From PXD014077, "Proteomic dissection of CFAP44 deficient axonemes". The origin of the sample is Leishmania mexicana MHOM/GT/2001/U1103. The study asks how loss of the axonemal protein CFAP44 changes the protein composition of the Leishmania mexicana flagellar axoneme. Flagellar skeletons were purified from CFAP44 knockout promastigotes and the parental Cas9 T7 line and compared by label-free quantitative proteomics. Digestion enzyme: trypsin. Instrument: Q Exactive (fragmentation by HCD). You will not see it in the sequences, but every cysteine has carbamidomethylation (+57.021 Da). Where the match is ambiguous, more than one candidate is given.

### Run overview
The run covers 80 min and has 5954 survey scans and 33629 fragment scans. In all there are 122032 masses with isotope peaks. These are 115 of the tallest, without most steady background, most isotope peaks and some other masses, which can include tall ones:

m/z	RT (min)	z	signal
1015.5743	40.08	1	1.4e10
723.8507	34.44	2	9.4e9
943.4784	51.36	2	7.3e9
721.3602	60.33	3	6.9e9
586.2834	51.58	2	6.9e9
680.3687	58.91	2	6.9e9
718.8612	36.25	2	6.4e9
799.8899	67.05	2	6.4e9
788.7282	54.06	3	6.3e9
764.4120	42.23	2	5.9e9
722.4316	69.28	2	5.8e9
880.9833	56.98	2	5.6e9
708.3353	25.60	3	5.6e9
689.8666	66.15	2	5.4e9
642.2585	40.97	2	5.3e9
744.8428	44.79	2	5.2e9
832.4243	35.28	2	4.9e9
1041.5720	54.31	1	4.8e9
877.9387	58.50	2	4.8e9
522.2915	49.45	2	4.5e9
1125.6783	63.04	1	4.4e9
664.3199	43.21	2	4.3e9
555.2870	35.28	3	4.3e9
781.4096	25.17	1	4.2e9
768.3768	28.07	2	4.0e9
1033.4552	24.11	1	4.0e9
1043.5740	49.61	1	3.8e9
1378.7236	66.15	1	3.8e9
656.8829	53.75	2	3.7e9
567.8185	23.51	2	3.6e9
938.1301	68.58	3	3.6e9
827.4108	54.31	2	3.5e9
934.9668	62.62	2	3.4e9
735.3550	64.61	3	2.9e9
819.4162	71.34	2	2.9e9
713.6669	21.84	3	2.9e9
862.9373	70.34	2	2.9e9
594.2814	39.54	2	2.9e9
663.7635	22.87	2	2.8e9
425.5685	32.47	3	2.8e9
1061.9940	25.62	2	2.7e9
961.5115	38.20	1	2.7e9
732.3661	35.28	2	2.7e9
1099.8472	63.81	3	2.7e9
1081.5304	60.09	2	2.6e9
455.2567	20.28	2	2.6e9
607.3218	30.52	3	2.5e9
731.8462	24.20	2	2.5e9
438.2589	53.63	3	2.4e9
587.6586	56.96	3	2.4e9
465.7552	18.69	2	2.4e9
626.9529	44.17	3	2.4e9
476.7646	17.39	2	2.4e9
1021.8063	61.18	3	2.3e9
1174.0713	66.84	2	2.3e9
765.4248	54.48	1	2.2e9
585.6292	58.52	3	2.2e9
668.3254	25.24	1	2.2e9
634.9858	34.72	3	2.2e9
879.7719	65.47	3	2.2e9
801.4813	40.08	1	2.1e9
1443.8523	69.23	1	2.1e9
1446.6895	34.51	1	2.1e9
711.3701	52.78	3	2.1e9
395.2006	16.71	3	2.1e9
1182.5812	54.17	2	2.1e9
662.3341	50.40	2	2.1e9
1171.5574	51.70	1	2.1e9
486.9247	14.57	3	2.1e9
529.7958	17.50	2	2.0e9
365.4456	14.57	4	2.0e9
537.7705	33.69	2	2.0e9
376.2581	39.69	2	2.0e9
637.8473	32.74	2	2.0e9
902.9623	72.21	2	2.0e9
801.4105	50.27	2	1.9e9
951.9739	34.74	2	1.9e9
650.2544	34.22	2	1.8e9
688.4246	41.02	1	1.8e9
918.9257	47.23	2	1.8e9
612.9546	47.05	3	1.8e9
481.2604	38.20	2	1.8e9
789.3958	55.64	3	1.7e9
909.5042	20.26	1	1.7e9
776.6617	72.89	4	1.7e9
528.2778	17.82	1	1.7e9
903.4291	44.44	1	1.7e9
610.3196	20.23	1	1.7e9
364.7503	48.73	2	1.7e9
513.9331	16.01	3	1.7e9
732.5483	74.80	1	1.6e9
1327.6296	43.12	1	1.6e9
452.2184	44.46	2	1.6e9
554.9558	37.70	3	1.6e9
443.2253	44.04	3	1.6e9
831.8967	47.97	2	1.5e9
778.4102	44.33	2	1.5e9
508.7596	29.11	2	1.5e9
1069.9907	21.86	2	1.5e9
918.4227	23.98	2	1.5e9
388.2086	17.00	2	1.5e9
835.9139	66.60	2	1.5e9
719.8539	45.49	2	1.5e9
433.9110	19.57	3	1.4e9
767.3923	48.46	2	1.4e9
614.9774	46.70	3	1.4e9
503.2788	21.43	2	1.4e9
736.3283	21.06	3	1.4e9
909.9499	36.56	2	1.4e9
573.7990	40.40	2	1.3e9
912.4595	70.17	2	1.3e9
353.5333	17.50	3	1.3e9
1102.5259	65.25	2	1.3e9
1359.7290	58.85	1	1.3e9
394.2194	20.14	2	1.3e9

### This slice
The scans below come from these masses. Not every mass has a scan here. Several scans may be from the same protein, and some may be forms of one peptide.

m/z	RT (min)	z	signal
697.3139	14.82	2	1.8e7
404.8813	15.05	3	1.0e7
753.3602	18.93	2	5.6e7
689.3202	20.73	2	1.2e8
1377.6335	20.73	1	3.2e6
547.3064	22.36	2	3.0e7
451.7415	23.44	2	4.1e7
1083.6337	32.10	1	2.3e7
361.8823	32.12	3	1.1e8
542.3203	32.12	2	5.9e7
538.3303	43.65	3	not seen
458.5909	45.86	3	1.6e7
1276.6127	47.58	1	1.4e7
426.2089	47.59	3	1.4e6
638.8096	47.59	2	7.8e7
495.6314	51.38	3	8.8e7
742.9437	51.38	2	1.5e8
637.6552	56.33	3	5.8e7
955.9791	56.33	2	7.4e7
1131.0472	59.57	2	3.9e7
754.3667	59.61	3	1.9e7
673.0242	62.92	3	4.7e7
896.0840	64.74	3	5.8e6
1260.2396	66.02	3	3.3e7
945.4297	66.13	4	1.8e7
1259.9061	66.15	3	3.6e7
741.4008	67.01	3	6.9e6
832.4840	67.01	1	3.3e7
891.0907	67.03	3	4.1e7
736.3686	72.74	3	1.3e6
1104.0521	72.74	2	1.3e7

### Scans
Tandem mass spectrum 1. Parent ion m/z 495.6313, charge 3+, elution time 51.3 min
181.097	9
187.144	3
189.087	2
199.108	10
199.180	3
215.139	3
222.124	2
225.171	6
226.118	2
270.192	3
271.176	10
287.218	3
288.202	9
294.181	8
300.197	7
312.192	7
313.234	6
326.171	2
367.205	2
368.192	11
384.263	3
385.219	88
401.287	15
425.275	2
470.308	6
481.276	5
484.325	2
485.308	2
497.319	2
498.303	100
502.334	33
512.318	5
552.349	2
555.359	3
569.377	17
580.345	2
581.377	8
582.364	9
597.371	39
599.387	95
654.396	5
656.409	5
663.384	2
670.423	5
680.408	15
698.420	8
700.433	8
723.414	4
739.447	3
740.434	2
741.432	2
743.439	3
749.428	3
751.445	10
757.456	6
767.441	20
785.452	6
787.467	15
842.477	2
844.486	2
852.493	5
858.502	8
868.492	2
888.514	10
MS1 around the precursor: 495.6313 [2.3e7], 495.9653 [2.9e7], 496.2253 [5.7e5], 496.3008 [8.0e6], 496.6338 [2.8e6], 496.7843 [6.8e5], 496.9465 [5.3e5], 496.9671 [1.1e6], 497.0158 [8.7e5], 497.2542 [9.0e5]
Peptide: RIDLVTSTPTILR 99%
From: Paraflagellar rod component (LMXM_36_5870, E9AU22)
Fragment assignments: [(498.303, "b4"), (599.387, "y5"), (385.219, "b3"), (597.371, "b5"), (502.334, "y4"), (767.441, "b7-H2O"), (569.377, "a5"), (680.408, "b6-H2O"), (401.287, "y3"), (787.467, "y7"), (368.192, "b3-NH3"), (888.514, "y8"), (199.108, "int. TP"), (271.176, "y2-NH3"), (181.097, "int. TP-H2O"), (582.364, "y5-NH3"), (288.202, "y2"), (700.433, "y6"), (581.377, "y5-H2O"), (294.181, "int. PTI-H2O"), (698.420, "b6"), (312.192, "int. PTI"), (300.197, "y5 2+"), (470.308, "a4"), (785.452, "b7"), (757.456, "a7"), (670.423, "a6"), (481.276, "b4-NH3"), (384.263, "y3-NH3"), (187.144, "int. TI-CO"), (215.139, "int. TI"), (270.192, "b2"), (868.492, "b8-H2O"), (580.345, "b5-NH3"), (484.325, "y4-H2O"), (189.087, "int. TS"), (367.205, "b3-H2O"), (425.275, "int. PTIL"), (485.308, "y4-NH3")]

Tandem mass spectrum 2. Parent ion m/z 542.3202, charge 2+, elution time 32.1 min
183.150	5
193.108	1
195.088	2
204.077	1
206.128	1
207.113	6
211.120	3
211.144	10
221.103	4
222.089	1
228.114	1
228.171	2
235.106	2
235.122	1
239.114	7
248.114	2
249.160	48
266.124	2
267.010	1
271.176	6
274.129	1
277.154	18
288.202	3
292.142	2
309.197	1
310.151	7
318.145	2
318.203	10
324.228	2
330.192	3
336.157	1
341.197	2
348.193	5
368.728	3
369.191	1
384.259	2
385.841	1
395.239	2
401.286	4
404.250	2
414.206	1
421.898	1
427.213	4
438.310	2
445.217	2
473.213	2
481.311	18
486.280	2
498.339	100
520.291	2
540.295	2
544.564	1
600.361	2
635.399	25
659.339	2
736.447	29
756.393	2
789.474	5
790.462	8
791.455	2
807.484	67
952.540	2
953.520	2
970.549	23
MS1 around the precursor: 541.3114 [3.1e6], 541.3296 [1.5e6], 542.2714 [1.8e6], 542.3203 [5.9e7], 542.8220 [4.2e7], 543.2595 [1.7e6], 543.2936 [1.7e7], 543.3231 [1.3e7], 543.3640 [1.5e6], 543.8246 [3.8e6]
Peptide: IYATHPLLR 99%
From: Paraflagellar rod component (LMXM_36_5870, E9AU22)
Fragment assignments: [(498.339, "y4"), (807.484, "y7"), (249.160, "a2"), (736.447, "y6"), (635.399, "y5"), (970.549, "y8"), (277.154, "b2"), (481.311, "y4-NH3"), (318.203, "y5 2+"), (211.144, "int. PL"), (790.462, "y7-NH3"), (239.114, "int. TH"), (310.151, "int. ATH"), (207.113, "int. YA-CO"), (271.176, "y2-NH3"), (789.474, "y7-H2O"), (183.150, "int. PL-CO"), (348.193, "b3"), (401.286, "y3"), (221.103, "int. TH-H2O"), (288.202, "y2"), (211.120, "int. TH-CO"), (368.728, "y6 2+"), (473.213, "int. YATH"), (324.228, "int. PLL"), (953.520, "y8-NH3"), (235.106, "int. YA"), (292.142, "int. ATH-H2O"), (952.540, "y8-H2O"), (384.259, "y3-NH3"), (395.239, "y7-H2O 2+"), (404.250, "y7 2+"), (318.145, "int. YAT-H2O"), (336.157, "int. YAT")]

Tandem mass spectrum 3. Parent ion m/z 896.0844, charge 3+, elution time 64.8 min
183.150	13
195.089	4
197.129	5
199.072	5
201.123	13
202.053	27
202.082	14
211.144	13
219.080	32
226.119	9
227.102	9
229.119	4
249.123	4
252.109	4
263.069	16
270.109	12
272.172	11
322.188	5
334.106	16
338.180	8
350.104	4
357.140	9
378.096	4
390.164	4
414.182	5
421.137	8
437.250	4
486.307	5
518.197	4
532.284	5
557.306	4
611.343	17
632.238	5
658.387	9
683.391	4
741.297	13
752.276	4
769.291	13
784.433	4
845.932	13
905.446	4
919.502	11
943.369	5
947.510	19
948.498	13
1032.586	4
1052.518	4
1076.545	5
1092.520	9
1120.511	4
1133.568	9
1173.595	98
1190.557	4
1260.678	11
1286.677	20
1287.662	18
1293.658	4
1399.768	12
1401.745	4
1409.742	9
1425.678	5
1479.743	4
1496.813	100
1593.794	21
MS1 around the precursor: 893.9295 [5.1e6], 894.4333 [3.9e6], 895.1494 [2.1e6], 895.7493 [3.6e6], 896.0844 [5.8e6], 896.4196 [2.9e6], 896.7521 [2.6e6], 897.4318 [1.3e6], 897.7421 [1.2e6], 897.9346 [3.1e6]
Peptide: AM(ox)DSPSSMDNHPLLPEYTFVVYR selected as M+1 98%
From: Paraflagellar rod component (LMXM_36_5870, E9AU22)
Fragment assignments: [(1496.813, "y12"), (1173.595, "y9"), (219.080, "b2"), (1286.677, "y10"), (947.510, "y7"), (334.106, "b3"), (263.069, "int. M(ox)D"), (211.144, "int. PL"), (183.150, "int. PL-CO"), (270.109, "b3-CH4SO"), (1399.768, "y11"), (357.140, "b4-CH4SO"), (227.102, "int. PE"), (421.137, "b4"), (338.180, "y2"), (632.238, "int. PSSMDN"), (1076.545, "y8"), (437.250, "y3"), (518.197, "b5"), (683.391, "y5"), (249.123, "int. TF"), (390.164, "int. PEY"), (784.433, "y6"), (350.104, "int. M(ox)DS"), (252.109, "int. NH")]

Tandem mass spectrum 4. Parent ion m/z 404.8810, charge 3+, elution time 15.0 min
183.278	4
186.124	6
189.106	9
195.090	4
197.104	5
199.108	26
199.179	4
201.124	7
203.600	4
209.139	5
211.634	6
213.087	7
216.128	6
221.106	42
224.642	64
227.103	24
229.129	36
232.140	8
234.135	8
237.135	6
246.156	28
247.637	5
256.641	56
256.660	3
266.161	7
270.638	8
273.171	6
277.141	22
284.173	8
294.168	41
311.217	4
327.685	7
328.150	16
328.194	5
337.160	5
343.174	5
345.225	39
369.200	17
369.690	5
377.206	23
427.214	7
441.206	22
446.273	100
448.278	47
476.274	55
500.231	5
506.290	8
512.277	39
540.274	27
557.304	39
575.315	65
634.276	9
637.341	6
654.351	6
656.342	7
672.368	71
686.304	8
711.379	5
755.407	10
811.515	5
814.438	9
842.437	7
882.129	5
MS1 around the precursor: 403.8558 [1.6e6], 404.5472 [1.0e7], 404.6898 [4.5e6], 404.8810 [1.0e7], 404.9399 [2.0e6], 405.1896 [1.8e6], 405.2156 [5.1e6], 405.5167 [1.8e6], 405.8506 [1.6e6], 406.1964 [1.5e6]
Peptide: HRM(ox)VPETVAR selected as M+1 99%
From: Paraflagellar rod component (LMXM_36_5870, E9AU22)
Fragment assignments: [(446.273, "y4"), (672.368, "y6"), (575.315, "y5"), (476.274, "b4-CH4SO"), (221.106, "b3 2+"), (294.168, "b2"), (557.304, "y5-H2O"), (512.277, "a4"), (345.225, "y3"), (229.129, "y2-NH3"), (246.156, "y2"), (540.274, "b4"), (199.108, "int. PE-CO"), (227.103, "int. PE"), (377.206, "b3-CH4SO"), (441.206, "b3"), (277.141, "b2-NH3"), (328.150, "int. PET"), (270.638, "b4 2+"), (327.685, "y6-H2O 2+"), (201.124, "int. TV"), (328.194, "y3-NH3")]

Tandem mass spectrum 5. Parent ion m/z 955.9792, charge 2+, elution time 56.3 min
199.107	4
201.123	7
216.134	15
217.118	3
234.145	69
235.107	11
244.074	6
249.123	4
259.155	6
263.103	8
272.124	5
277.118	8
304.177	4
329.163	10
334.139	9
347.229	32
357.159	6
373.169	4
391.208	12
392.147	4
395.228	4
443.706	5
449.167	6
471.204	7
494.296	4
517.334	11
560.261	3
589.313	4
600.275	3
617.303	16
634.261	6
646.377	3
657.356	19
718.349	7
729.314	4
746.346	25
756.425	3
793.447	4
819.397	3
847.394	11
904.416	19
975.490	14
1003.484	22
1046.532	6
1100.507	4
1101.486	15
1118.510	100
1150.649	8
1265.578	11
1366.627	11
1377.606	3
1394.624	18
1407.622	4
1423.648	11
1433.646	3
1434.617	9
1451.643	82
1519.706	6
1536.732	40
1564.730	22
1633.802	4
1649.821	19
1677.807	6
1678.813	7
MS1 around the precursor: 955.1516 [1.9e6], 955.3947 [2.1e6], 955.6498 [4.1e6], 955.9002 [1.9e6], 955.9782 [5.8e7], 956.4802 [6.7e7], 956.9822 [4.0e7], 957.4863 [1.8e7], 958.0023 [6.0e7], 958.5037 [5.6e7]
Peptide: RFSPEETGVDFEGIISK 99%
From: Paraflagellar rod component (LMXM_36_5870, E9AU22)
Fragment assignments: [(1118.510, "b10"), (1451.643, "b13"), (234.145, "y2"), (1536.732, "a14"), (347.229, "y3"), (746.346, "b6"), (1003.484, "b9"), (1564.730, "b14"), (904.416, "b8"), (1649.821, "a15"), (1394.624, "b12"), (617.303, "b5"), (216.134, "y2-H2O"), (1101.486, "b10-NH3"), (975.490, "a9"), (391.208, "b3"), (1423.648, "a13"), (1265.578, "b11"), (1366.627, "a12"), (847.394, "b7"), (517.334, "y5"), (235.107, "int. FS"), (334.139, "int. FEG"), (1434.617, "b13-NH3"), (277.118, "int. FE"), (263.103, "int. DF"), (201.123, "int. IS"), (718.349, "a6"), (1678.813, "b15 iso1"), (449.167, "int. DFEG"), (1677.807, "b15"), (443.706, "b8-H2O 2+"), (272.124, "int. GVD"), (793.447, "y7"), (729.314, "b6-NH3"), (392.147, "int. DFE"), (1100.507, "b10-H2O"), (373.169, "int. TGVD"), (589.313, "a5"), (249.123, "int. FE-CO"), (304.177, "b2"), (1377.606, "b12-NH3"), (217.118, "y2-NH3"), (646.377, "y6"), (819.397, "a7"), (600.275, "b5-NH3")]

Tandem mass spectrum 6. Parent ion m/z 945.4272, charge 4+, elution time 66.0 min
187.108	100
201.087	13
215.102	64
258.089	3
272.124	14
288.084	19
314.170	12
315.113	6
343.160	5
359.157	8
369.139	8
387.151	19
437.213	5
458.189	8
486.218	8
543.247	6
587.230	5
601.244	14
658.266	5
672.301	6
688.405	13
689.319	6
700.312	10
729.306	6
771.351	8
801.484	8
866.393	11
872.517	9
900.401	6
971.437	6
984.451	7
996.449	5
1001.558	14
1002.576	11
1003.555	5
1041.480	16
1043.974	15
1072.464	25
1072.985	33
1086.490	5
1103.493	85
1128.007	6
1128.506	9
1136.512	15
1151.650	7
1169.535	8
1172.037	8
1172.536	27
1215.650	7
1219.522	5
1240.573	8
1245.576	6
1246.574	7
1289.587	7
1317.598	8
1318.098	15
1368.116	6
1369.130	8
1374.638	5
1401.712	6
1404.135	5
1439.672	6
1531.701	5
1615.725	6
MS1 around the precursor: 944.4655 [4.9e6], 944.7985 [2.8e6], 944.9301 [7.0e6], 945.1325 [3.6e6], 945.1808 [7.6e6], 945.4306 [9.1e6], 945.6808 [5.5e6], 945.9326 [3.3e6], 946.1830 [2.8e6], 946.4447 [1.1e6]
Peptide: DVVDGDVAEAATGSFAQGPCVVQERDPWMYSYTR selected as M+2 85%; DVVDGDVAEAATGSFAQGPCVVQ(deam)ERDPWMYSYTR selected as M+1 10%
A deamidated peptide is hard to tell from a heavier isotope of the unmodified one.
From: Paraflagellar rod component (LMXM_36_5870, E9AU22)
Fragment assignments (best match): [(187.108, "a2"), (1103.493, "y8"), (215.102, "b2"), (1172.536, "y19 2+ iso1"), (288.084, "int. DGD"), (387.151, "int. VDGD"), (1136.512, "y18 2+"), (1043.974, "y16 2+"), (1318.098, "y22 2+ iso1"), (272.124, "int. VDG"), (601.244, "b6"), (201.087, "int. AE"), (314.170, "b3"), (700.312, "b7"), (1128.506, "y18-NH3 2+ iso1"), (486.218, "b5"), (1172.037, "y19 2+"), (771.351, "b8"), (1317.598, "y22 2+"), (689.319, "y5"), (1245.576, "y20 2+"), (971.437, "b10"), (315.113, "int. GPC"), (1615.725, "b17-H2O"), (1368.116, "y23 2+"), (672.301, "y5-NH3"), (543.247, "y8-H2O 2+"), (1128.007, "y18-NH3 2+"), (900.401, "b9"), (1374.638, "y10"), (343.160, "int. GDVA"), (258.089, "int. PC")]

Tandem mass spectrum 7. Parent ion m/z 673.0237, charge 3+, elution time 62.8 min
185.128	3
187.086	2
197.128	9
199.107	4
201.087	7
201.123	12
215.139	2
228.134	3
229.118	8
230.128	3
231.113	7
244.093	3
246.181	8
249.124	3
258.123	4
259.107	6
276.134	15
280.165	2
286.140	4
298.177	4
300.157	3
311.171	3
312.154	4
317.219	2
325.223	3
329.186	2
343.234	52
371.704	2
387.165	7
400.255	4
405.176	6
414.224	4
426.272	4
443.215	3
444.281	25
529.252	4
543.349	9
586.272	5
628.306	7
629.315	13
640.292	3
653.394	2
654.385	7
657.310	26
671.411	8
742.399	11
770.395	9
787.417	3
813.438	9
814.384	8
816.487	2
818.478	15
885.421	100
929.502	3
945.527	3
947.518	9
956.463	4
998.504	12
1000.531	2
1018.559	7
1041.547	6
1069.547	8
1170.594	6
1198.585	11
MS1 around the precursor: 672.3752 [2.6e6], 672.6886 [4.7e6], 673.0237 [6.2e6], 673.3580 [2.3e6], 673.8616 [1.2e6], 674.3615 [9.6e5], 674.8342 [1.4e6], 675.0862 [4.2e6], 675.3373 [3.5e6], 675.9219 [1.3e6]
Peptide: AWRDGAIDLAEFQVTPVK selected as M+1 99%
From: Paraflagellar rod component (LMXM_36_5870, E9AU22)
Fragment assignments: [(885.421, "b8"), (343.234, "y3"), (657.310, "b6"), (444.281, "y4"), (276.134, "int. FQ"), (818.478, "y7"), (629.315, "a6"), (201.123, "int. VT"), (998.504, "b9"), (1198.585, "b11"), (742.399, "a7"), (543.349, "y5"), (947.518, "y8"), (197.128, "int. PV"), (770.395, "b7"), (1069.547, "b10"), (229.118, "int. ID"), (246.181, "y2"), (671.411, "y6"), (201.087, "int. AE"), (654.385, "y6-NH3"), (1018.559, "y9"), (387.165, "int. EFQ-H2O"), (1170.594, "a11"), (1041.547, "a10"), (405.176, "int. EFQ"), (586.272, "b5"), (529.252, "b4"), (298.177, "int. VTP"), (199.107, "int. TP"), (426.272, "y4-H2O"), (414.224, "b3"), (258.123, "b2"), (228.134, "int. QV"), (185.128, "int. AI"), (443.215, "b8 2+"), (300.157, "int. AID"), (325.223, "y3-H2O"), (929.502, "y8-H2O"), (230.128, "a2"), (244.093, "int. DGA"), (653.394, "y6-H2O"), (280.165, "int. VTP-H2O")]

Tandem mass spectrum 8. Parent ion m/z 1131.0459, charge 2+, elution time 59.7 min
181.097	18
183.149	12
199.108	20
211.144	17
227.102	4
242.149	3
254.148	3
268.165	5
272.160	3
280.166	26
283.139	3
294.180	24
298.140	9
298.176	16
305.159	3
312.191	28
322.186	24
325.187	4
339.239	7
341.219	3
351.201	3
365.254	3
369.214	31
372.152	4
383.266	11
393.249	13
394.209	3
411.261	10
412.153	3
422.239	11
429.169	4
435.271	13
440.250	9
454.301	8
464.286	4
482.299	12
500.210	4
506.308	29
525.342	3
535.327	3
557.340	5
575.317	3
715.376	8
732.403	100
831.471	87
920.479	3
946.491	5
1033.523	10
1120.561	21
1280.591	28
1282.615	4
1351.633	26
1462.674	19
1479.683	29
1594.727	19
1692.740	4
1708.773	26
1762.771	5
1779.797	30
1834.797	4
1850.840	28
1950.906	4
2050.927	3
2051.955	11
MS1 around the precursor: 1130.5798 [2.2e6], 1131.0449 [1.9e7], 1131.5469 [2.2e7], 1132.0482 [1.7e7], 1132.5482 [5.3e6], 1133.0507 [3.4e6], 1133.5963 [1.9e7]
Peptide: LPTVAANDQACSSDVPEALFR 99%
From: Paraflagellar rod component (LMXM_36_5870, E9AU22)
Fragment assignments: [(732.403, "y6"), (831.471, "y7"), (369.214, "int. PTVA"), (1779.797, "y16"), (506.308, "y4"), (1479.683, "y13"), (1850.840, "y17"), (312.191, "b3"), (1280.591, "y11"), (1351.633, "y12"), (280.166, "int. PTV-H2O"), (1708.773, "y15"), (294.180, "b3-H2O"), (322.186, "y2"), (1120.561, "y10"), (199.108, "int. PT"), (1462.674, "y13-NH3"), (1594.727, "y14"), (181.097, "int. PT-H2O"), (211.144, "b2"), (298.176, "int. PTV"), (393.249, "b4-H2O"), (435.271, "y3"), (482.299, "b5"), (183.149, "a2"), (383.266, "a4"), (1033.523, "y9"), (411.261, "b4"), (298.140, "int. PEA"), (440.250, "int. PTVAA"), (715.376, "y6-NH3"), (454.301, "a5"), (946.491, "y8"), (1762.771, "y16-NH3"), (372.152, "int. AAND"), (227.102, "int. PE"), (464.286, "b5-H2O"), (429.169, "int. ANDQ"), (305.159, "y2-NH3"), (535.327, "b6-H2O"), (2050.927, "y19"), (254.148, "int. TVA-H2O"), (242.149, "int. VAA"), (272.160, "int. TVA")]

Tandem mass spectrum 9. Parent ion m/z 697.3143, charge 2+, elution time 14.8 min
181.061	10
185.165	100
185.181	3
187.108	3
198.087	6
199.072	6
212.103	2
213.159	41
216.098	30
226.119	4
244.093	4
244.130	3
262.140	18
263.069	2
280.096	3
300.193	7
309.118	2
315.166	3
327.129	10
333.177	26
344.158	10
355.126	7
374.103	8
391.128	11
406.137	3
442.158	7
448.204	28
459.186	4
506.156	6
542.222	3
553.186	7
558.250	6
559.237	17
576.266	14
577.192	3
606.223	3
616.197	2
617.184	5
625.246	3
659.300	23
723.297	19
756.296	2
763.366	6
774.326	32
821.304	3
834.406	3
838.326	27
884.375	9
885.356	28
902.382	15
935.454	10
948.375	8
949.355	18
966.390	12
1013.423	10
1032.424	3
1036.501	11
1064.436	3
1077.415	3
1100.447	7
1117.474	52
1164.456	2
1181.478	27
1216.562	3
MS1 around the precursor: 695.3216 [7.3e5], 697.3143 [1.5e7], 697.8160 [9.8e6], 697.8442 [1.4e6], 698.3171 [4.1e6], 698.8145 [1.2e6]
Peptide: IVSQQDM(ox)QDADK 99%
From: Paraflagellar rod component (LMXM_36_5870, E9AU22)
Fragment assignments: [(185.165, "a2"), (1117.474, "y10-CH4SO"), (213.159, "b2"), (774.326, "y7-CH4SO"), (216.098, "int. SQ"), (448.204, "y4"), (838.326, "y7"), (1181.478, "y10"), (333.177, "y3"), (659.300, "y6-CH4SO"), (723.297, "y6"), (949.355, "y8-NH3"), (262.140, "y2"), (559.237, "y5-NH3"), (902.382, "y8-CH4SO"), (576.266, "y5"), (966.390, "y8"), (391.128, "int. QDM(ox)"), (344.158, "int. SQQ"), (948.375, "y8-H2O"), (300.193, "b3"), (198.087, "int. SQ-H2O"), (506.156, "int. DM(ox)QD"), (558.250, "y5-H2O"), (244.093, "int. QD"), (459.186, "int. SQQD"), (187.108, "int. VS"), (1077.415, "y9-NH3"), (244.130, "y2-H2O"), (315.166, "y3-H2O"), (821.304, "y7-NH3"), (1164.456, "y10-NH3"), (263.069, "int. DM(ox)")]

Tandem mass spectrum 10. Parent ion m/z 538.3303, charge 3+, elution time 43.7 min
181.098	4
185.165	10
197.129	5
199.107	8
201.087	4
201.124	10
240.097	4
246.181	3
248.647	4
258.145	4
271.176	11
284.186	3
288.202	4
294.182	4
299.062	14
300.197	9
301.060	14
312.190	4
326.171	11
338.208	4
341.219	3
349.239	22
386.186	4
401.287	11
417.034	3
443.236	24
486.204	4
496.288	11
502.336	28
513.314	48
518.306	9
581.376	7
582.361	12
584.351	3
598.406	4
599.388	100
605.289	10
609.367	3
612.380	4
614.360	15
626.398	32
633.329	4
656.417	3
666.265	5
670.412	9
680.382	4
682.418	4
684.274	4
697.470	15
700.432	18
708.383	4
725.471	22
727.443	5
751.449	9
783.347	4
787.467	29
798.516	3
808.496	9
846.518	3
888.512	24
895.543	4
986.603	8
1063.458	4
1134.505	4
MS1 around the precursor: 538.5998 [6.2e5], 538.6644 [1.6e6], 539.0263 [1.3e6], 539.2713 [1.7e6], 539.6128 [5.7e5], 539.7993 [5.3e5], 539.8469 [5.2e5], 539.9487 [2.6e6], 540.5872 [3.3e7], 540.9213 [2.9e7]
Compared with scan 1, the neutral mass is about 128.10 Da heavier. Shared peaks include that scan's y2, y3, y4, y5, y5 2+, y6, y7 and y8. Moved by the same mass: that scan's b3 to 513.314 (b4 here), b4 to 626.398 (b5 here), b5 to 725.471 (b6 here).
Peptide: KRIDLVTSTPTILR 99%
From: Paraflagellar rod component (LMXM_36_5870, E9AU22)
Fragment assignments: [(599.388, "y5"), (513.314, "b4"), (626.398, "b5"), (787.467, "y7"), (502.336, "y4"), (888.512, "y8"), (725.471, "b6"), (700.432, "y6"), (697.470, "a6"), (582.361, "y5-NH3"), (401.287, "y3"), (271.176, "y2-NH3"), (496.288, "b4-NH3"), (201.124, "int. VT"), (300.197, "y5 2+"), (199.107, "int. TP"), (581.376, "y5-H2O"), (294.182, "int. PTI-H2O"), (181.098, "int. TP-H2O"), (288.202, "y2"), (598.406, "a5"), (312.190, "int. PTI"), (248.647, "b4-NH3 2+"), (895.543, "b8-H2O"), (682.418, "y6-H2O"), (609.367, "b5-NH3")]

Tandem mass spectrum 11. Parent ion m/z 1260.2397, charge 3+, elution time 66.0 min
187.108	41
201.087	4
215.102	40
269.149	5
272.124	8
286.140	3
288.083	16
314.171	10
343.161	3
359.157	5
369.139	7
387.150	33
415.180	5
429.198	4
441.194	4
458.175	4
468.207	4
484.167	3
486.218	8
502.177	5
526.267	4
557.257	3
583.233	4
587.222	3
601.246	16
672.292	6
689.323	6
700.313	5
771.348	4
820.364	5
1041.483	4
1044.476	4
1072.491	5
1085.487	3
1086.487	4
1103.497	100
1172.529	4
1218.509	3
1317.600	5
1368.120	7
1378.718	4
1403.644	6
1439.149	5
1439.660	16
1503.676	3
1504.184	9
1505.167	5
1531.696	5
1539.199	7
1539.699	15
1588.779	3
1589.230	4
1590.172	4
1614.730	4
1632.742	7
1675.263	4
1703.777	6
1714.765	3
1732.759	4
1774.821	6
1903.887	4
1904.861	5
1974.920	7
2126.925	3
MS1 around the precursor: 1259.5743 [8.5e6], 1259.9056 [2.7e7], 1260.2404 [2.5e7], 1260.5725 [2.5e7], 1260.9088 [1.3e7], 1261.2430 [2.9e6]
Peptide: DVVDGDVAEAATGSFAQGPCVVQERDPWMYSYTR selected as M+2 85%; DVVDGDVAEAATGSFAQ(deam)GPCVVQERDPWMYSYTR selected as M+1 10%
A deamidated peptide is hard to tell from a heavier isotope of the unmodified one.
From: Paraflagellar rod component (LMXM_36_5870, E9AU22)
Fragment assignments (best match): [(1103.497, "y8"), (187.108, "a2"), (215.102, "b2"), (387.150, "int. VDGD"), (1439.660, "y25 2+ iso1"), (288.083, "int. DGD"), (601.246, "b6"), (1539.699, "y27 2+ iso1"), (314.171, "b3"), (486.218, "b5"), (272.124, "int. VDG"), (1539.199, "y27 2+"), (1368.120, "y23 2+"), (689.323, "y5"), (1403.644, "y24 2+"), (672.292, "y5-NH3"), (1317.600, "y22 2+"), (1072.491, "y17 2+"), (700.313, "b7"), (415.180, "int. PWM"), (820.364, "y6"), (1439.149, "y25 2+"), (583.233, "b6-H2O"), (526.267, "y4"), (1086.487, "y8-H2O iso1"), (429.198, "b4"), (201.087, "int. AE"), (771.348, "b8"), (468.207, "b5-H2O"), (2126.925, "y17-NH3"), (1218.509, "y9"), (1503.676, "y11"), (343.161, "int. GDVA"), (1085.487, "y8-H2O"), (286.140, "int. DVA")]

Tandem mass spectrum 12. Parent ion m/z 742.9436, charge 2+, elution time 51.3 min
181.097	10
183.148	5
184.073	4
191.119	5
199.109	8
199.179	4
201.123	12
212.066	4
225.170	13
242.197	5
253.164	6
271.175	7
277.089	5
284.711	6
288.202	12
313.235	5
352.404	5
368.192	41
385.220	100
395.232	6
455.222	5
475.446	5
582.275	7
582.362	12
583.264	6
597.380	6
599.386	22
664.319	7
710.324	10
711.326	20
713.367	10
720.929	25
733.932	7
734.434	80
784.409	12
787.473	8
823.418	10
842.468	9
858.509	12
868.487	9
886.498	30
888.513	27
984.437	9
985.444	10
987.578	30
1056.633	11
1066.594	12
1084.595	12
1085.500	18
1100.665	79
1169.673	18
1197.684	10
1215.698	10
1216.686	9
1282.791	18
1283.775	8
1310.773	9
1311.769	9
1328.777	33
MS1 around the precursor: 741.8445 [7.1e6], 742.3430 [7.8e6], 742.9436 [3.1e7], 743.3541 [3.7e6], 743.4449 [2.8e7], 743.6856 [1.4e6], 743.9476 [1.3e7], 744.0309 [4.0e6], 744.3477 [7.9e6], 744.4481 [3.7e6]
Same neutral mass as scan 1, at another charge and at about the same time. Recurring here: scan 1's b3, b5, y2, y5, y7 and y8.
Peptide: RIDLVTSTPTILR 99%
From: Paraflagellar rod component (LMXM_36_5870, E9AU22)
Fragment assignments: [(385.220, "b3"), (734.434, "parent-NH3 2+"), (1100.665, "y10"), (368.192, "b3-NH3"), (1328.777, "y12"), (886.498, "b8"), (987.578, "y9"), (888.513, "y8"), (599.386, "y5"), (1084.595, "b10"), (1066.594, "b10-H2O"), (858.509, "a8"), (288.202, "y2"), (582.362, "y5-NH3"), (201.123, "int. VT"), (1215.698, "y11"), (1197.684, "b11"), (181.097, "int. TP-H2O"), (1311.769, "y12-NH3"), (868.487, "b8-H2O"), (1310.773, "b12"), (199.109, "int. TP"), (787.473, "y7"), (733.932, "parent-H2O 2+"), (271.175, "y2-NH3"), (253.164, "b2-NH3"), (597.380, "b5"), (242.197, "a2")]

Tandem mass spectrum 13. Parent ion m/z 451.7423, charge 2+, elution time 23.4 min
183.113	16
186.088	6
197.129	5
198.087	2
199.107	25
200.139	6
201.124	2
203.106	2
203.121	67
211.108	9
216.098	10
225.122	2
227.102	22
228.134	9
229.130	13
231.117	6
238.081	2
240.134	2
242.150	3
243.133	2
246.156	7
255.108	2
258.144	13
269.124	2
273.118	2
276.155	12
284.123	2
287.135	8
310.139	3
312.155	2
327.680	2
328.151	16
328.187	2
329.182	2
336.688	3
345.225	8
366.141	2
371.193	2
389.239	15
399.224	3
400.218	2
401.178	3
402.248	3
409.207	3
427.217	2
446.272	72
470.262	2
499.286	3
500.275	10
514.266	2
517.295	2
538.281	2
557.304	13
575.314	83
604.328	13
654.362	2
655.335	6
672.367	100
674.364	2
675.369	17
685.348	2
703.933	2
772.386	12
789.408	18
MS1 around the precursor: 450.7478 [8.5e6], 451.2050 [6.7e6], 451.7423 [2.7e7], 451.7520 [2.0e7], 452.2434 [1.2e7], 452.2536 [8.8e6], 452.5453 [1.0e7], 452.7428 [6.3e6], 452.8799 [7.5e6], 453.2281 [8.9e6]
Peptide: MVPETVAR 99%
From: Paraflagellar rod component (LMXM_36_5870, E9AU22)
Fragment assignments: [(672.367, "y6"), (575.314, "y5"), (446.272, "y4"), (203.121, "a2"), (199.107, "int. PE-CO"), (227.102, "int. PE"), (328.151, "int. PET"), (183.113, "int. TV-H2O"), (557.304, "y5-H2O"), (229.130, "y2-NH3"), (345.225, "y3"), (246.156, "y2"), (655.335, "y6-NH3"), (231.117, "b2"), (197.129, "int. VP"), (336.688, "y6 2+"), (310.139, "int. PET-H2O"), (654.362, "y6-H2O"), (327.680, "y6-H2O 2+"), (427.217, "int. VPET"), (201.124, "int. TV")]
Further peaks fit a co-eluting peptide: LNASQLEK/2 at m/z 451.75, with b2 228.134, y2 276.155, y3 389.239, b5 514.266, y4 517.295, y5 604.328, y6 675.369, y7 789.408

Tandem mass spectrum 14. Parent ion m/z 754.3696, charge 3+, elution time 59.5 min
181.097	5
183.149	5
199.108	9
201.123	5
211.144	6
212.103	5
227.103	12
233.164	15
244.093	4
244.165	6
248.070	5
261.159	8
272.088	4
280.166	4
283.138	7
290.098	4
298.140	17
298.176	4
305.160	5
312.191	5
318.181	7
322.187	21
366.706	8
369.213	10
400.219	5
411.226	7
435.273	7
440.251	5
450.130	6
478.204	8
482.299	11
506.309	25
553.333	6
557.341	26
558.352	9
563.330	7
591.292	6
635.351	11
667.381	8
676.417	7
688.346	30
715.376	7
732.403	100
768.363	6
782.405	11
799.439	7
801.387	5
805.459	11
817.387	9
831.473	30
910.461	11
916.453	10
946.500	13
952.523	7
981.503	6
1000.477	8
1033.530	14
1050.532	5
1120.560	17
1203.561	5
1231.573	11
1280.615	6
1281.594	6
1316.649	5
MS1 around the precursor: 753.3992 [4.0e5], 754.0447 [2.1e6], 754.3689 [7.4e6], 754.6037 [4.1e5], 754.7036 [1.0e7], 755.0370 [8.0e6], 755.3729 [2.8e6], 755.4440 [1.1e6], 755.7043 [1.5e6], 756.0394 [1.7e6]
Same neutral mass as scan 8, at another charge and at about the same time. Recurring here: scan 8's y2, y3, y4, y6, y7, y8, y9 and y10.
Peptide: LPTVAANDQACSSDVPEALFR 99%
From: Paraflagellar rod component (LMXM_36_5870, E9AU22)
Fragment assignments: [(732.403, "y6"), (831.473, "y7"), (506.309, "y4"), (322.187, "y2"), (1120.560, "y10"), (298.140, "int. PEA"), (233.164, "int. LF-CO"), (1033.530, "y9"), (946.500, "y8"), (227.103, "int. PE"), (635.351, "y5"), (910.461, "b9"), (482.299, "b5"), (782.405, "b8"), (369.213, "int. PTVA"), (199.108, "int. PT"), (667.381, "b7"), (366.706, "y6 2+"), (261.159, "int. LF"), (318.181, "y5 2+"), (435.273, "y3"), (411.226, "int. PEAL"), (715.376, "y6-NH3"), (211.144, "b2"), (450.130, "int. CSSD"), (553.333, "b6"), (981.503, "b10"), (181.097, "int. PT-H2O"), (312.191, "b3"), (183.149, "a2"), (305.160, "y2-NH3"), (440.251, "int. PTVAA"), (248.070, "int. CS"), (201.123, "int. TV"), (272.088, "int. SSD-H2O"), (280.166, "int. PTV-H2O"), (298.176, "int. PTV"), (290.098, "int. SSD"), (244.093, "int. DQ")]
Further peaks fit a co-eluting peptide: LAHIQLEFCVETFDPNAKK/3 at m/z 754.05, with y5 557.341, b5 563.330, b6 676.417, b7 805.459, b8 952.523

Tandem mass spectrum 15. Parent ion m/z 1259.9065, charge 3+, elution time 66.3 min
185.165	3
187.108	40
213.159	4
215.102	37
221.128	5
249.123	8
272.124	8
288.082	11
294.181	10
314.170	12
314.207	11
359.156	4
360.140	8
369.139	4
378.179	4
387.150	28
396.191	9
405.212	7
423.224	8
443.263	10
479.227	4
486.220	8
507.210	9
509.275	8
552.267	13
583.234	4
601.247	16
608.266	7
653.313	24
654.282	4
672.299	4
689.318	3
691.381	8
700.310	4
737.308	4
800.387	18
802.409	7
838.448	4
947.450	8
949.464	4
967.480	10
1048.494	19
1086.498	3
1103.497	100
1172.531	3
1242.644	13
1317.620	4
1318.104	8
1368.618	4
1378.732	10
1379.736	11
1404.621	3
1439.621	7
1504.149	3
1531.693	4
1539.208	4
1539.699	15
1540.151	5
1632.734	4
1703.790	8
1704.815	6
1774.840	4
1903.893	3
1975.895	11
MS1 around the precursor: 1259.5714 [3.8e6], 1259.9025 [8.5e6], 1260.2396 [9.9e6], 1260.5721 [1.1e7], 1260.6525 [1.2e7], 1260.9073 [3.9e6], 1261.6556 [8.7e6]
Peptide: DVVDGDVAEAATGSFAQGPCVVQ(deam)ERDPWMYSYTR 55%; DVVDGDVAEAATGSFAQ(deam)GPCVVQERDPWMYSYTR 25%; something else 20%
The doubt is over which residue is modified.
From: Paraflagellar rod component (LMXM_36_5870, E9AU22)
Fragment assignments (best match): [(1103.497, "y8"), (187.108, "a2"), (215.102, "b2"), (387.150, "int. VDGD"), (601.247, "b6"), (1539.699, "y27 2+"), (314.170, "b3"), (288.082, "int. DGD"), (486.220, "b5"), (272.124, "int. VDG"), (1318.104, "y22 2+"), (1439.621, "y25 2+"), (583.234, "b6-H2O"), (1368.618, "y23 2+"), (672.299, "y5-NH3"), (700.310, "b7"), (1632.734, "y12"), (689.318, "y5"), (1172.531, "y19 2+"), (1504.149, "y26 2+")]

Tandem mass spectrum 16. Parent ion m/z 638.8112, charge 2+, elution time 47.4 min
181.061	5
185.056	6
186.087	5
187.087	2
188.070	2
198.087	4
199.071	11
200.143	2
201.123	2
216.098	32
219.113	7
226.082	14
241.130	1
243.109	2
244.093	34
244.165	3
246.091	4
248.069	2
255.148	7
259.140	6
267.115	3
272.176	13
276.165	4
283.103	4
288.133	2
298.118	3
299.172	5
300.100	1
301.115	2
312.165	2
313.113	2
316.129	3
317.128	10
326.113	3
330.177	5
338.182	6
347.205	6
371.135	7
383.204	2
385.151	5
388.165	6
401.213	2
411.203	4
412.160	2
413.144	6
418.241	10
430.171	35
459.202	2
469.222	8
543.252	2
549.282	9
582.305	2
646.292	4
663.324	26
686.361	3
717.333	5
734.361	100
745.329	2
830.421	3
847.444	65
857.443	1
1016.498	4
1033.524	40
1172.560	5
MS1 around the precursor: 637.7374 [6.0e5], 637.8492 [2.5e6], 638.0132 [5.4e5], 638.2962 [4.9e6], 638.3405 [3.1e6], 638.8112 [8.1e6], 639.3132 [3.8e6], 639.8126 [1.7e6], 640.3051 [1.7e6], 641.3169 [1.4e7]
Peptide: NEWIANMAATR 99%
From: Paraflagellar rod component (LMXM_36_5870, E9AU22)
Fragment assignments: [(734.361, "y7"), (847.444, "y8"), (1033.524, "y9"), (430.171, "b3"), (244.093, "b2"), (216.098, "a2"), (663.324, "y6"), (226.082, "b2-H2O"), (317.128, "int. ANM"), (418.241, "y4"), (549.282, "y5"), (347.205, "y3"), (413.144, "b3-NH3"), (259.140, "y2-NH3"), (388.165, "int. ANMA"), (330.177, "y3-NH3"), (186.087, "int. AN"), (299.172, "int. IAN"), (717.333, "y7-NH3"), (276.165, "y2"), (1016.498, "y9-NH3"), (246.091, "int. NM"), (646.292, "y6-NH3"), (298.118, "int. EW-H2O"), (316.129, "int. EW"), (830.421, "y8-NH3"), (543.252, "b4"), (412.160, "b3-H2O"), (288.133, "int. EW-CO"), (401.213, "y4-NH3")]

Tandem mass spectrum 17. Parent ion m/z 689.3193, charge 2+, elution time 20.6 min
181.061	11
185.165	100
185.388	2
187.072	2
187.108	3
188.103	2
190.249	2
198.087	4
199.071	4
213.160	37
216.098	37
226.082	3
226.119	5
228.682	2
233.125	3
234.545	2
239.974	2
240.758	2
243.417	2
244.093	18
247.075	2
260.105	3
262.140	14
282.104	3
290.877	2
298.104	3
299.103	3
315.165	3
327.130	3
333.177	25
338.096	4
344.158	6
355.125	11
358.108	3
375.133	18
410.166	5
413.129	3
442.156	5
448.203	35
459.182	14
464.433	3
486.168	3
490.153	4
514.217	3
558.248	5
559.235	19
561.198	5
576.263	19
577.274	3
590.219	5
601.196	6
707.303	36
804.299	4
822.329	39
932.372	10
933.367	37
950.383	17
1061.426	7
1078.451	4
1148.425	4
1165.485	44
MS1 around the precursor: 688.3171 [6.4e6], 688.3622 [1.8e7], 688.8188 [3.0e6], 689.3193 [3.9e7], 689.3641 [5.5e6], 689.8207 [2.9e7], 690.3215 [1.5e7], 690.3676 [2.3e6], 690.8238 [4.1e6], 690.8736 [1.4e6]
Compared with scan 9, the neutral mass is about 15.99 Da lighter. The peaks in common include that scan's b2, y2, y3, y4 and y5. Shifted by that mass: that scan's y6 to 707.303, y7 to 822.329, y8 to 950.383, y10 to 1165.485.
Peptide: IVSQQDMQDADK 99%
From: Paraflagellar rod component (LMXM_36_5870, E9AU22)
Fragment assignments: [(185.165, "a2"), (1165.485, "y10"), (822.329, "y7"), (933.367, "y8-NH3"), (216.098, "int. SQ"), (213.160, "b2"), (707.303, "y6"), (448.203, "y4"), (333.177, "y3"), (559.235, "y5-NH3"), (576.263, "y5"), (244.093, "int. QD"), (375.133, "int. QDM"), (950.383, "y8"), (459.182, "int. SQQD"), (262.140, "y2"), (932.372, "y8-H2O"), (1061.426, "y9-NH3"), (344.158, "int. SQQ"), (558.248, "y5-H2O"), (1078.451, "y9"), (198.087, "int. SQ-H2O"), (315.165, "y3-H2O"), (187.108, "int. VS"), (260.105, "int. MQ"), (247.075, "int. DM"), (188.103, "int. SQ-CO"), (187.072, "int. DA")]

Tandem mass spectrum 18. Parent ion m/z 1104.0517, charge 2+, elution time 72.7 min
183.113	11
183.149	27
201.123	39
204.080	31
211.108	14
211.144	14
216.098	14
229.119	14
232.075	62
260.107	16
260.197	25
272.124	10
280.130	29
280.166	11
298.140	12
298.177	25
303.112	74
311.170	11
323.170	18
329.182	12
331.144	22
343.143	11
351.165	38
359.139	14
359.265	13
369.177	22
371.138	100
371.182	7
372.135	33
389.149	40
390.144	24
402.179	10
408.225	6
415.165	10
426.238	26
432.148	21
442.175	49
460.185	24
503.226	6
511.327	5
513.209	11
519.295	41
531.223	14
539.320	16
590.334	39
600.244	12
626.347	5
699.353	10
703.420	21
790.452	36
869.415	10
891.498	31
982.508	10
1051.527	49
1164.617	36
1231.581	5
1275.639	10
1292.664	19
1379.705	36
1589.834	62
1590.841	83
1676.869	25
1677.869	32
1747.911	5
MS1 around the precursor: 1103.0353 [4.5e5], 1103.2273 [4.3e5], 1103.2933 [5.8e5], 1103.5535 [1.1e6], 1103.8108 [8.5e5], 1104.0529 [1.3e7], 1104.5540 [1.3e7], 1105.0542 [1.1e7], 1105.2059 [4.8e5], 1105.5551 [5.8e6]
Peptide: EVCAASPLSQLCTSLACVLK 99%
From: Paraflagellar rod component (LMXM_36_5870, E9AU22)
Fragment assignments: [(371.138, "b3-H2O"), (1590.841, "y14 iso1"), (303.112, "int. CAA"), (1589.834, "y14"), (232.075, "int. CA"), (1051.527, "y9"), (442.175, "b4-H2O"), (519.295, "y4"), (389.149, "b3"), (590.334, "y5"), (201.123, "a2"), (1379.705, "y12"), (790.452, "y7"), (1164.617, "y10"), (1677.869, "y15 iso1"), (204.080, "int. CA-CO"), (891.498, "y8"), (183.149, "int. PL-CO"), (426.238, "int. PLSQ"), (260.197, "y2"), (298.177, "int. SPL"), (1676.869, "y15"), (460.185, "b4"), (390.144, "int. CAAS"), (331.144, "int. VCA"), (703.420, "y6"), (1292.664, "y11"), (260.107, "int. VC"), (539.320, "int. PLSQL"), (211.108, "b2-H2O"), (229.119, "b2"), (211.144, "int. PL"), (216.098, "int. SQ"), (531.223, "b5"), (359.265, "y3"), (600.244, "b6-H2O"), (329.182, "int. LSQ"), (311.170, "int. LSQ-H2O"), (280.166, "int. SPL-H2O"), (513.209, "b5-H2O"), (699.353, "int. PLSQLC"), (402.179, "int. QLC"), (1275.639, "y11-NH3"), (503.226, "a5"), (1747.911, "y16")]

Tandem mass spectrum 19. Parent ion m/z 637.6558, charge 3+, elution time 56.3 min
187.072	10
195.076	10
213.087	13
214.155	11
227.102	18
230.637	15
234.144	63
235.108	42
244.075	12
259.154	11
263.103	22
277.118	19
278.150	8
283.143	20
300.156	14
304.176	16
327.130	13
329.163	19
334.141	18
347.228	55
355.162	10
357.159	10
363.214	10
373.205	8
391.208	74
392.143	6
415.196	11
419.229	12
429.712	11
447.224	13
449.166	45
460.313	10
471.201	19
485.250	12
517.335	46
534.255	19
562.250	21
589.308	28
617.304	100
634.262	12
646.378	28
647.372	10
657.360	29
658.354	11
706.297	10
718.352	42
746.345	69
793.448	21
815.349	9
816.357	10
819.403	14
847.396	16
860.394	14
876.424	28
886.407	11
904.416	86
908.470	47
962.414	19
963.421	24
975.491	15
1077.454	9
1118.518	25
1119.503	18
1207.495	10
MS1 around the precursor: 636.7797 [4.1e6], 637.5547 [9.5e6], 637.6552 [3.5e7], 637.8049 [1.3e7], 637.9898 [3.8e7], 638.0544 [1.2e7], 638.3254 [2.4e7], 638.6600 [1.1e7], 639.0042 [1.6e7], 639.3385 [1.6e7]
Same neutral mass as scan 5, in a different charge state and at about the same time. The peaks in common include that scan's b7, b8, b10, y2, y3, y5, y6 and y7.
Peptide: RFSPEETGVDFEGIISK 99%
From: Paraflagellar rod component (LMXM_36_5870, E9AU22)
Fragment assignments: [(617.304, "b5"), (904.416, "b8"), (391.208, "b3"), (746.345, "b6"), (234.144, "y2"), (347.228, "y3"), (908.470, "y8"), (517.335, "y5"), (449.166, "int. DFEG"), (235.108, "int. FS"), (718.352, "a6"), (646.378, "y6"), (876.424, "a8"), (589.308, "a5"), (1118.518, "b10"), (263.103, "int. DF"), (793.448, "y7"), (277.118, "int. FE"), (334.141, "int. FEG"), (227.102, "int. PE"), (847.396, "b7"), (304.176, "b2"), (819.403, "a7"), (300.156, "int. EGI"), (447.224, "int. FEGI"), (415.196, "b7-H2O 2+"), (886.407, "b8-H2O"), (363.214, "a3"), (187.072, "int. EG"), (460.313, "y4"), (392.143, "int. DFE")]

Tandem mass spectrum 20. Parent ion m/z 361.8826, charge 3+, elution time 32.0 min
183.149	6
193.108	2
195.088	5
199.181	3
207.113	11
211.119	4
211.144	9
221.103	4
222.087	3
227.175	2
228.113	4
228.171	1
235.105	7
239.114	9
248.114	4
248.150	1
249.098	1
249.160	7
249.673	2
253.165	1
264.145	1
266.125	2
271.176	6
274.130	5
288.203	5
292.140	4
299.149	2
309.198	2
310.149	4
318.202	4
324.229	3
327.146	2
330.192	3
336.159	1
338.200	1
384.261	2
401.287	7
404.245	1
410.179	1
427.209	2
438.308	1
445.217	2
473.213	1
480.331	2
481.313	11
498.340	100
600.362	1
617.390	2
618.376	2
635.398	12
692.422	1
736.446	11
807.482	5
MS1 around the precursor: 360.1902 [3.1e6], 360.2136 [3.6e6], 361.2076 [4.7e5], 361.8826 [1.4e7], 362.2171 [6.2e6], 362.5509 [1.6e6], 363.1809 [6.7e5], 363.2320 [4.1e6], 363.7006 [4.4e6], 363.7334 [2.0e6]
The same neutral mass as scan 2, in a different charge state and at about the same time. The peaks in common include scan 2's y2, y3, y4, y5, y5 2+, y6, y7 and y7 2+.
Peptide: IYATHPLLR 99%
From: Paraflagellar rod component (LMXM_36_5870, E9AU22)
Fragment assignments: [(498.340, "y4"), (635.398, "y5"), (736.446, "y6"), (207.113, "int. YA-CO"), (481.313, "y4-NH3"), (239.114, "int. TH"), (211.144, "int. PL"), (401.287, "y3"), (249.160, "a2"), (235.105, "int. YA"), (271.176, "y2-NH3"), (183.149, "int. PL-CO"), (288.203, "y2"), (807.482, "y7"), (318.202, "y5 2+"), (292.140, "int. ATH-H2O"), (211.119, "int. TH-CO"), (310.149, "int. ATH"), (221.103, "int. TH-H2O"), (324.229, "int. PLL"), (199.181, "int. LL-CO"), (384.261, "y3-NH3"), (249.673, "y4 2+"), (618.376, "y5-NH3"), (480.331, "y4-H2O"), (227.175, "int. LL"), (404.245, "y7 2+"), (473.213, "int. YATH")]

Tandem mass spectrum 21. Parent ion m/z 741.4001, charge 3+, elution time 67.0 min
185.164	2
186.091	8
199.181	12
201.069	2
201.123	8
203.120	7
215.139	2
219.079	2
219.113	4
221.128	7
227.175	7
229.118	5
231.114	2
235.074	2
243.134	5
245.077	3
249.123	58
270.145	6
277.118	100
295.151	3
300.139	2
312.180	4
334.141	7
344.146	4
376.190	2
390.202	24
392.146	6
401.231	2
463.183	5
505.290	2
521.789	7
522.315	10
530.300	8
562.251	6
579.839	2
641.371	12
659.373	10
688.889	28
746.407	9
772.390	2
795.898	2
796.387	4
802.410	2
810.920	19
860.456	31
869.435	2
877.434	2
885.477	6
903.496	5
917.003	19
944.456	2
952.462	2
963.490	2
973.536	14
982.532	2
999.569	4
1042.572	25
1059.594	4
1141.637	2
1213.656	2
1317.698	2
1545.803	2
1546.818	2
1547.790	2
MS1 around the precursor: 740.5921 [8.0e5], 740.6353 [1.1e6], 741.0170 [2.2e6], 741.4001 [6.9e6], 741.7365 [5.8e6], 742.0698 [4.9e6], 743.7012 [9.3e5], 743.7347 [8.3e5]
Peptide: FELIVEDFAVPFRHPLHR 99%
From: Paraflagellar rod component (LMXM_36_5870, E9AU22)
Fragment assignments: [(277.118, "b2"), (249.123, "a2"), (860.456, "y14 2+"), (688.889, "y11 2+"), (1042.572, "y8-NH3"), (390.202, "b3"), (810.920, "y13 2+"), (917.003, "y15 2+"), (973.536, "y16 2+"), (199.181, "int. LI-CO"), (659.373, "y5"), (522.315, "y4"), (746.407, "y12 2+"), (530.300, "y8 2+"), (201.123, "int. VE-CO"), (227.175, "int. LI"), (334.141, "int. DFA"), (521.789, "y8-NH3 2+"), (392.146, "int. EDF"), (229.118, "int. VE"), (243.134, "int. EL"), (463.183, "int. EDFA"), (219.113, "int. FA"), (344.146, "int. VED"), (1059.594, "y8"), (312.180, "y2"), (245.077, "int. ED"), (295.151, "y2-NH3"), (505.290, "y4-NH3"), (1141.637, "y9-NH3"), (1546.818, "b13-H2O iso1"), (579.839, "y9 2+"), (401.231, "int. PFR"), (1545.803, "b13-H2O"), (215.139, "int. EL-CO"), (802.410, "y13-NH3 2+")]

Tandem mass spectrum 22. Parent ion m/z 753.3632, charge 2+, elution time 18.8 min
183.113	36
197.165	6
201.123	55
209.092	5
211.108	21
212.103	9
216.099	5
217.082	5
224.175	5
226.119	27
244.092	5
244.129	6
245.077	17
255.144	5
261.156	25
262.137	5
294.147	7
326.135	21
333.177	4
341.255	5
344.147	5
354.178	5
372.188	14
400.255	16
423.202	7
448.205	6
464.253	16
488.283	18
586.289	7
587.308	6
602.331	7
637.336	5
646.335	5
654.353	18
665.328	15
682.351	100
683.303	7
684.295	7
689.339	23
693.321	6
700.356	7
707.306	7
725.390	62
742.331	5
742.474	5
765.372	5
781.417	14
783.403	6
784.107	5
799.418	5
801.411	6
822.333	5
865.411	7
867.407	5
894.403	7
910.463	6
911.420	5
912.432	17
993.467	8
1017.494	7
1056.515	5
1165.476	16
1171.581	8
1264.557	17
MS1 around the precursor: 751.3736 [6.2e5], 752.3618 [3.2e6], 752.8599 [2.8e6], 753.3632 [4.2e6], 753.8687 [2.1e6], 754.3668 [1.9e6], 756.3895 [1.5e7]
Compared with scan 17, the neutral mass is about 128.09 Da heavier. The peaks in common include scan 17's y2, y3, y4, y6, y7 and y10. Moved by the same mass: that scan's b2 to 341.255 (b3 here).
Peptide: KIVSQQDMQDADK 90%
From: Paraflagellar rod component (LMXM_36_5870, E9AU22)
Fragment assignments: [(1264.557, "y11"), (1165.476, "y10"), (781.417, "b7-H2O"), (707.306, "y6"), (244.129, "y2-H2O"), (448.205, "y4"), (822.333, "y7"), (224.175, "b2-H2O"), (799.418, "b7"), (341.255, "b3"), (262.137, "y2"), (333.177, "y3")]

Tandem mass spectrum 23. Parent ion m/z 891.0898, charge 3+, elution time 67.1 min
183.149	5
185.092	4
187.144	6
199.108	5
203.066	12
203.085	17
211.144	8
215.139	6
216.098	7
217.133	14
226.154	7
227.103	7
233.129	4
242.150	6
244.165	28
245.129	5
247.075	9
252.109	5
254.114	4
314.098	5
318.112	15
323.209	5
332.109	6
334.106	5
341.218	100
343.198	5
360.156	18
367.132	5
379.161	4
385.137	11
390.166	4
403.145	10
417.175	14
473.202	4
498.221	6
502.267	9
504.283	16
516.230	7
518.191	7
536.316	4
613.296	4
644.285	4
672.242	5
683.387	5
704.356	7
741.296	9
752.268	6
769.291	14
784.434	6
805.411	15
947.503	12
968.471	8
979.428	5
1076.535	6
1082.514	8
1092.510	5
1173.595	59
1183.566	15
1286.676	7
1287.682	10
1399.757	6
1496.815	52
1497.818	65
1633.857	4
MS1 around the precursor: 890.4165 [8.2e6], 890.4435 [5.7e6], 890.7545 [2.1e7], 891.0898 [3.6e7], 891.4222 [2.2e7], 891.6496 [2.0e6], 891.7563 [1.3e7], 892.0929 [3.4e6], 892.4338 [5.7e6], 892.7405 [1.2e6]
Peptide: AMDSPSSMDNHPLLPEYTFVVYR selected as M+2 98%
From: Paraflagellar rod component (LMXM_36_5870, E9AU22)
Fragment assignments: [(1497.818, "y12 iso1"), (1173.595, "y9"), (1496.815, "y12"), (203.085, "b2"), (318.112, "b3"), (947.503, "y7"), (1287.682, "y10 iso1"), (1286.676, "y10"), (518.191, "int. PSSMD"), (1399.757, "y11"), (784.434, "y6"), (1076.535, "y8"), (683.387, "y5"), (334.106, "int. MDS"), (536.316, "y4"), (390.166, "int. PEY"), (1633.857, "y13")]
Further peaks fit a co-eluting peptide: ADDTLQNSLPFDGITNYTAEYPPK/3 at m/z 890.76, with y2 244.165, y3 341.218, b4 403.145, y4 504.283, b5 516.230, b6 644.285, y6 704.356, y7 805.411, y8 968.471, y9 1082.514, y10 1183.566

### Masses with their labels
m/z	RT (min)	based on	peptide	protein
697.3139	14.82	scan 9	IVSQQDM(ox)QDADK	Paraflagellar rod component (E9AU22)
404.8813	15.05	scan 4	HRM(ox)VPETVAR selected as M+1	Paraflagellar rod component (E9AU22)
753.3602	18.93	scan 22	KIVSQQDMQDADK	Paraflagellar rod component (E9AU22)
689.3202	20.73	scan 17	IVSQQDMQDADK	Paraflagellar rod component (E9AU22)
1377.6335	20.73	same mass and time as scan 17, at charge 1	IVSQQDMQDADK	Paraflagellar rod component (E9AU22)
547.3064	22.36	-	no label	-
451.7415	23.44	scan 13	MVPETVAR	Paraflagellar rod component (E9AU22)
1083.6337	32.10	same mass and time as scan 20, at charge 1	IYATHPLLR	Paraflagellar rod component (E9AU22)
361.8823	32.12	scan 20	IYATHPLLR	Paraflagellar rod component (E9AU22)
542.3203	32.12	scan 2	IYATHPLLR	Paraflagellar rod component (E9AU22)
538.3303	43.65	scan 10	KRIDLVTSTPTILR	Paraflagellar rod component (E9AU22)
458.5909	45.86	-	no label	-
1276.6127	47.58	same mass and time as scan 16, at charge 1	NEWIANMAATR	Paraflagellar rod component (E9AU22)
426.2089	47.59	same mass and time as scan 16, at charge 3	NEWIANMAATR	Paraflagellar rod component (E9AU22)
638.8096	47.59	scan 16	NEWIANMAATR	Paraflagellar rod component (E9AU22)
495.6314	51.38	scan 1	RIDLVTSTPTILR	Paraflagellar rod component (E9AU22)
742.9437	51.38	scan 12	RIDLVTSTPTILR	Paraflagellar rod component (E9AU22)
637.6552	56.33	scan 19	RFSPEETGVDFEGIISK	Paraflagellar rod component (E9AU22)
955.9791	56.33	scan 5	RFSPEETGVDFEGIISK	Paraflagellar rod component (E9AU22)
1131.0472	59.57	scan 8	LPTVAANDQACSSDVPEALFR	Paraflagellar rod component (E9AU22)
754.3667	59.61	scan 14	LPTVAANDQACSSDVPEALFR	Paraflagellar rod component (E9AU22)
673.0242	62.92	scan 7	AWRDGAIDLAEFQVTPVK selected as M+1	Paraflagellar rod component (E9AU22)
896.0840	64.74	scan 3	AM(ox)DSPSSMDNHPLLPEYTFVVYR selected as M+1	Paraflagellar rod component (E9AU22)
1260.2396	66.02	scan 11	DVVDGDVAEAATGSFAQGPCVVQERDPWMYSYTR selected as M+2	Paraflagellar rod component (E9AU22)
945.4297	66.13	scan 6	DVVDGDVAEAATGSFAQGPCVVQERDPWMYSYTR selected as M+2	Paraflagellar rod component (E9AU22)
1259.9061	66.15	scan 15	DVVDGDVAEAATGSFAQGPCVVQ(deam)ERDPWMYSYTR (site uncertain)	Paraflagellar rod component (E9AU22)
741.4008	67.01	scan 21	FELIVEDFAVPFRHPLHR	Paraflagellar rod component (E9AU22)
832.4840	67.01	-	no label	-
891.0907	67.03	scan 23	AMDSPSSMDNHPLLPEYTFVVYR selected as M+2	Paraflagellar rod component (E9AU22)
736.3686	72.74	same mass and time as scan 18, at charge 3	EVCAASPLSQLCTSLACVLK	Paraflagellar rod component (E9AU22)
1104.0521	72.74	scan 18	EVCAASPLSQLCTSLACVLK	Paraflagellar rod component (E9AU22)

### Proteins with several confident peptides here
- Scans 1, 2, 3, 4, 5, 6, 7, 8, 9, 10, 11, 12, 13, 14, 15, 16, 17, 18, 19, 20, 21, 22 and 23: 15 peptides of Paraflagellar rod component (LMXM_36_5870, E9AU22). These scans cover residues 42-68, 118-161, 166-178, 208-218, 240-320 and 327-358 of its 795 residues.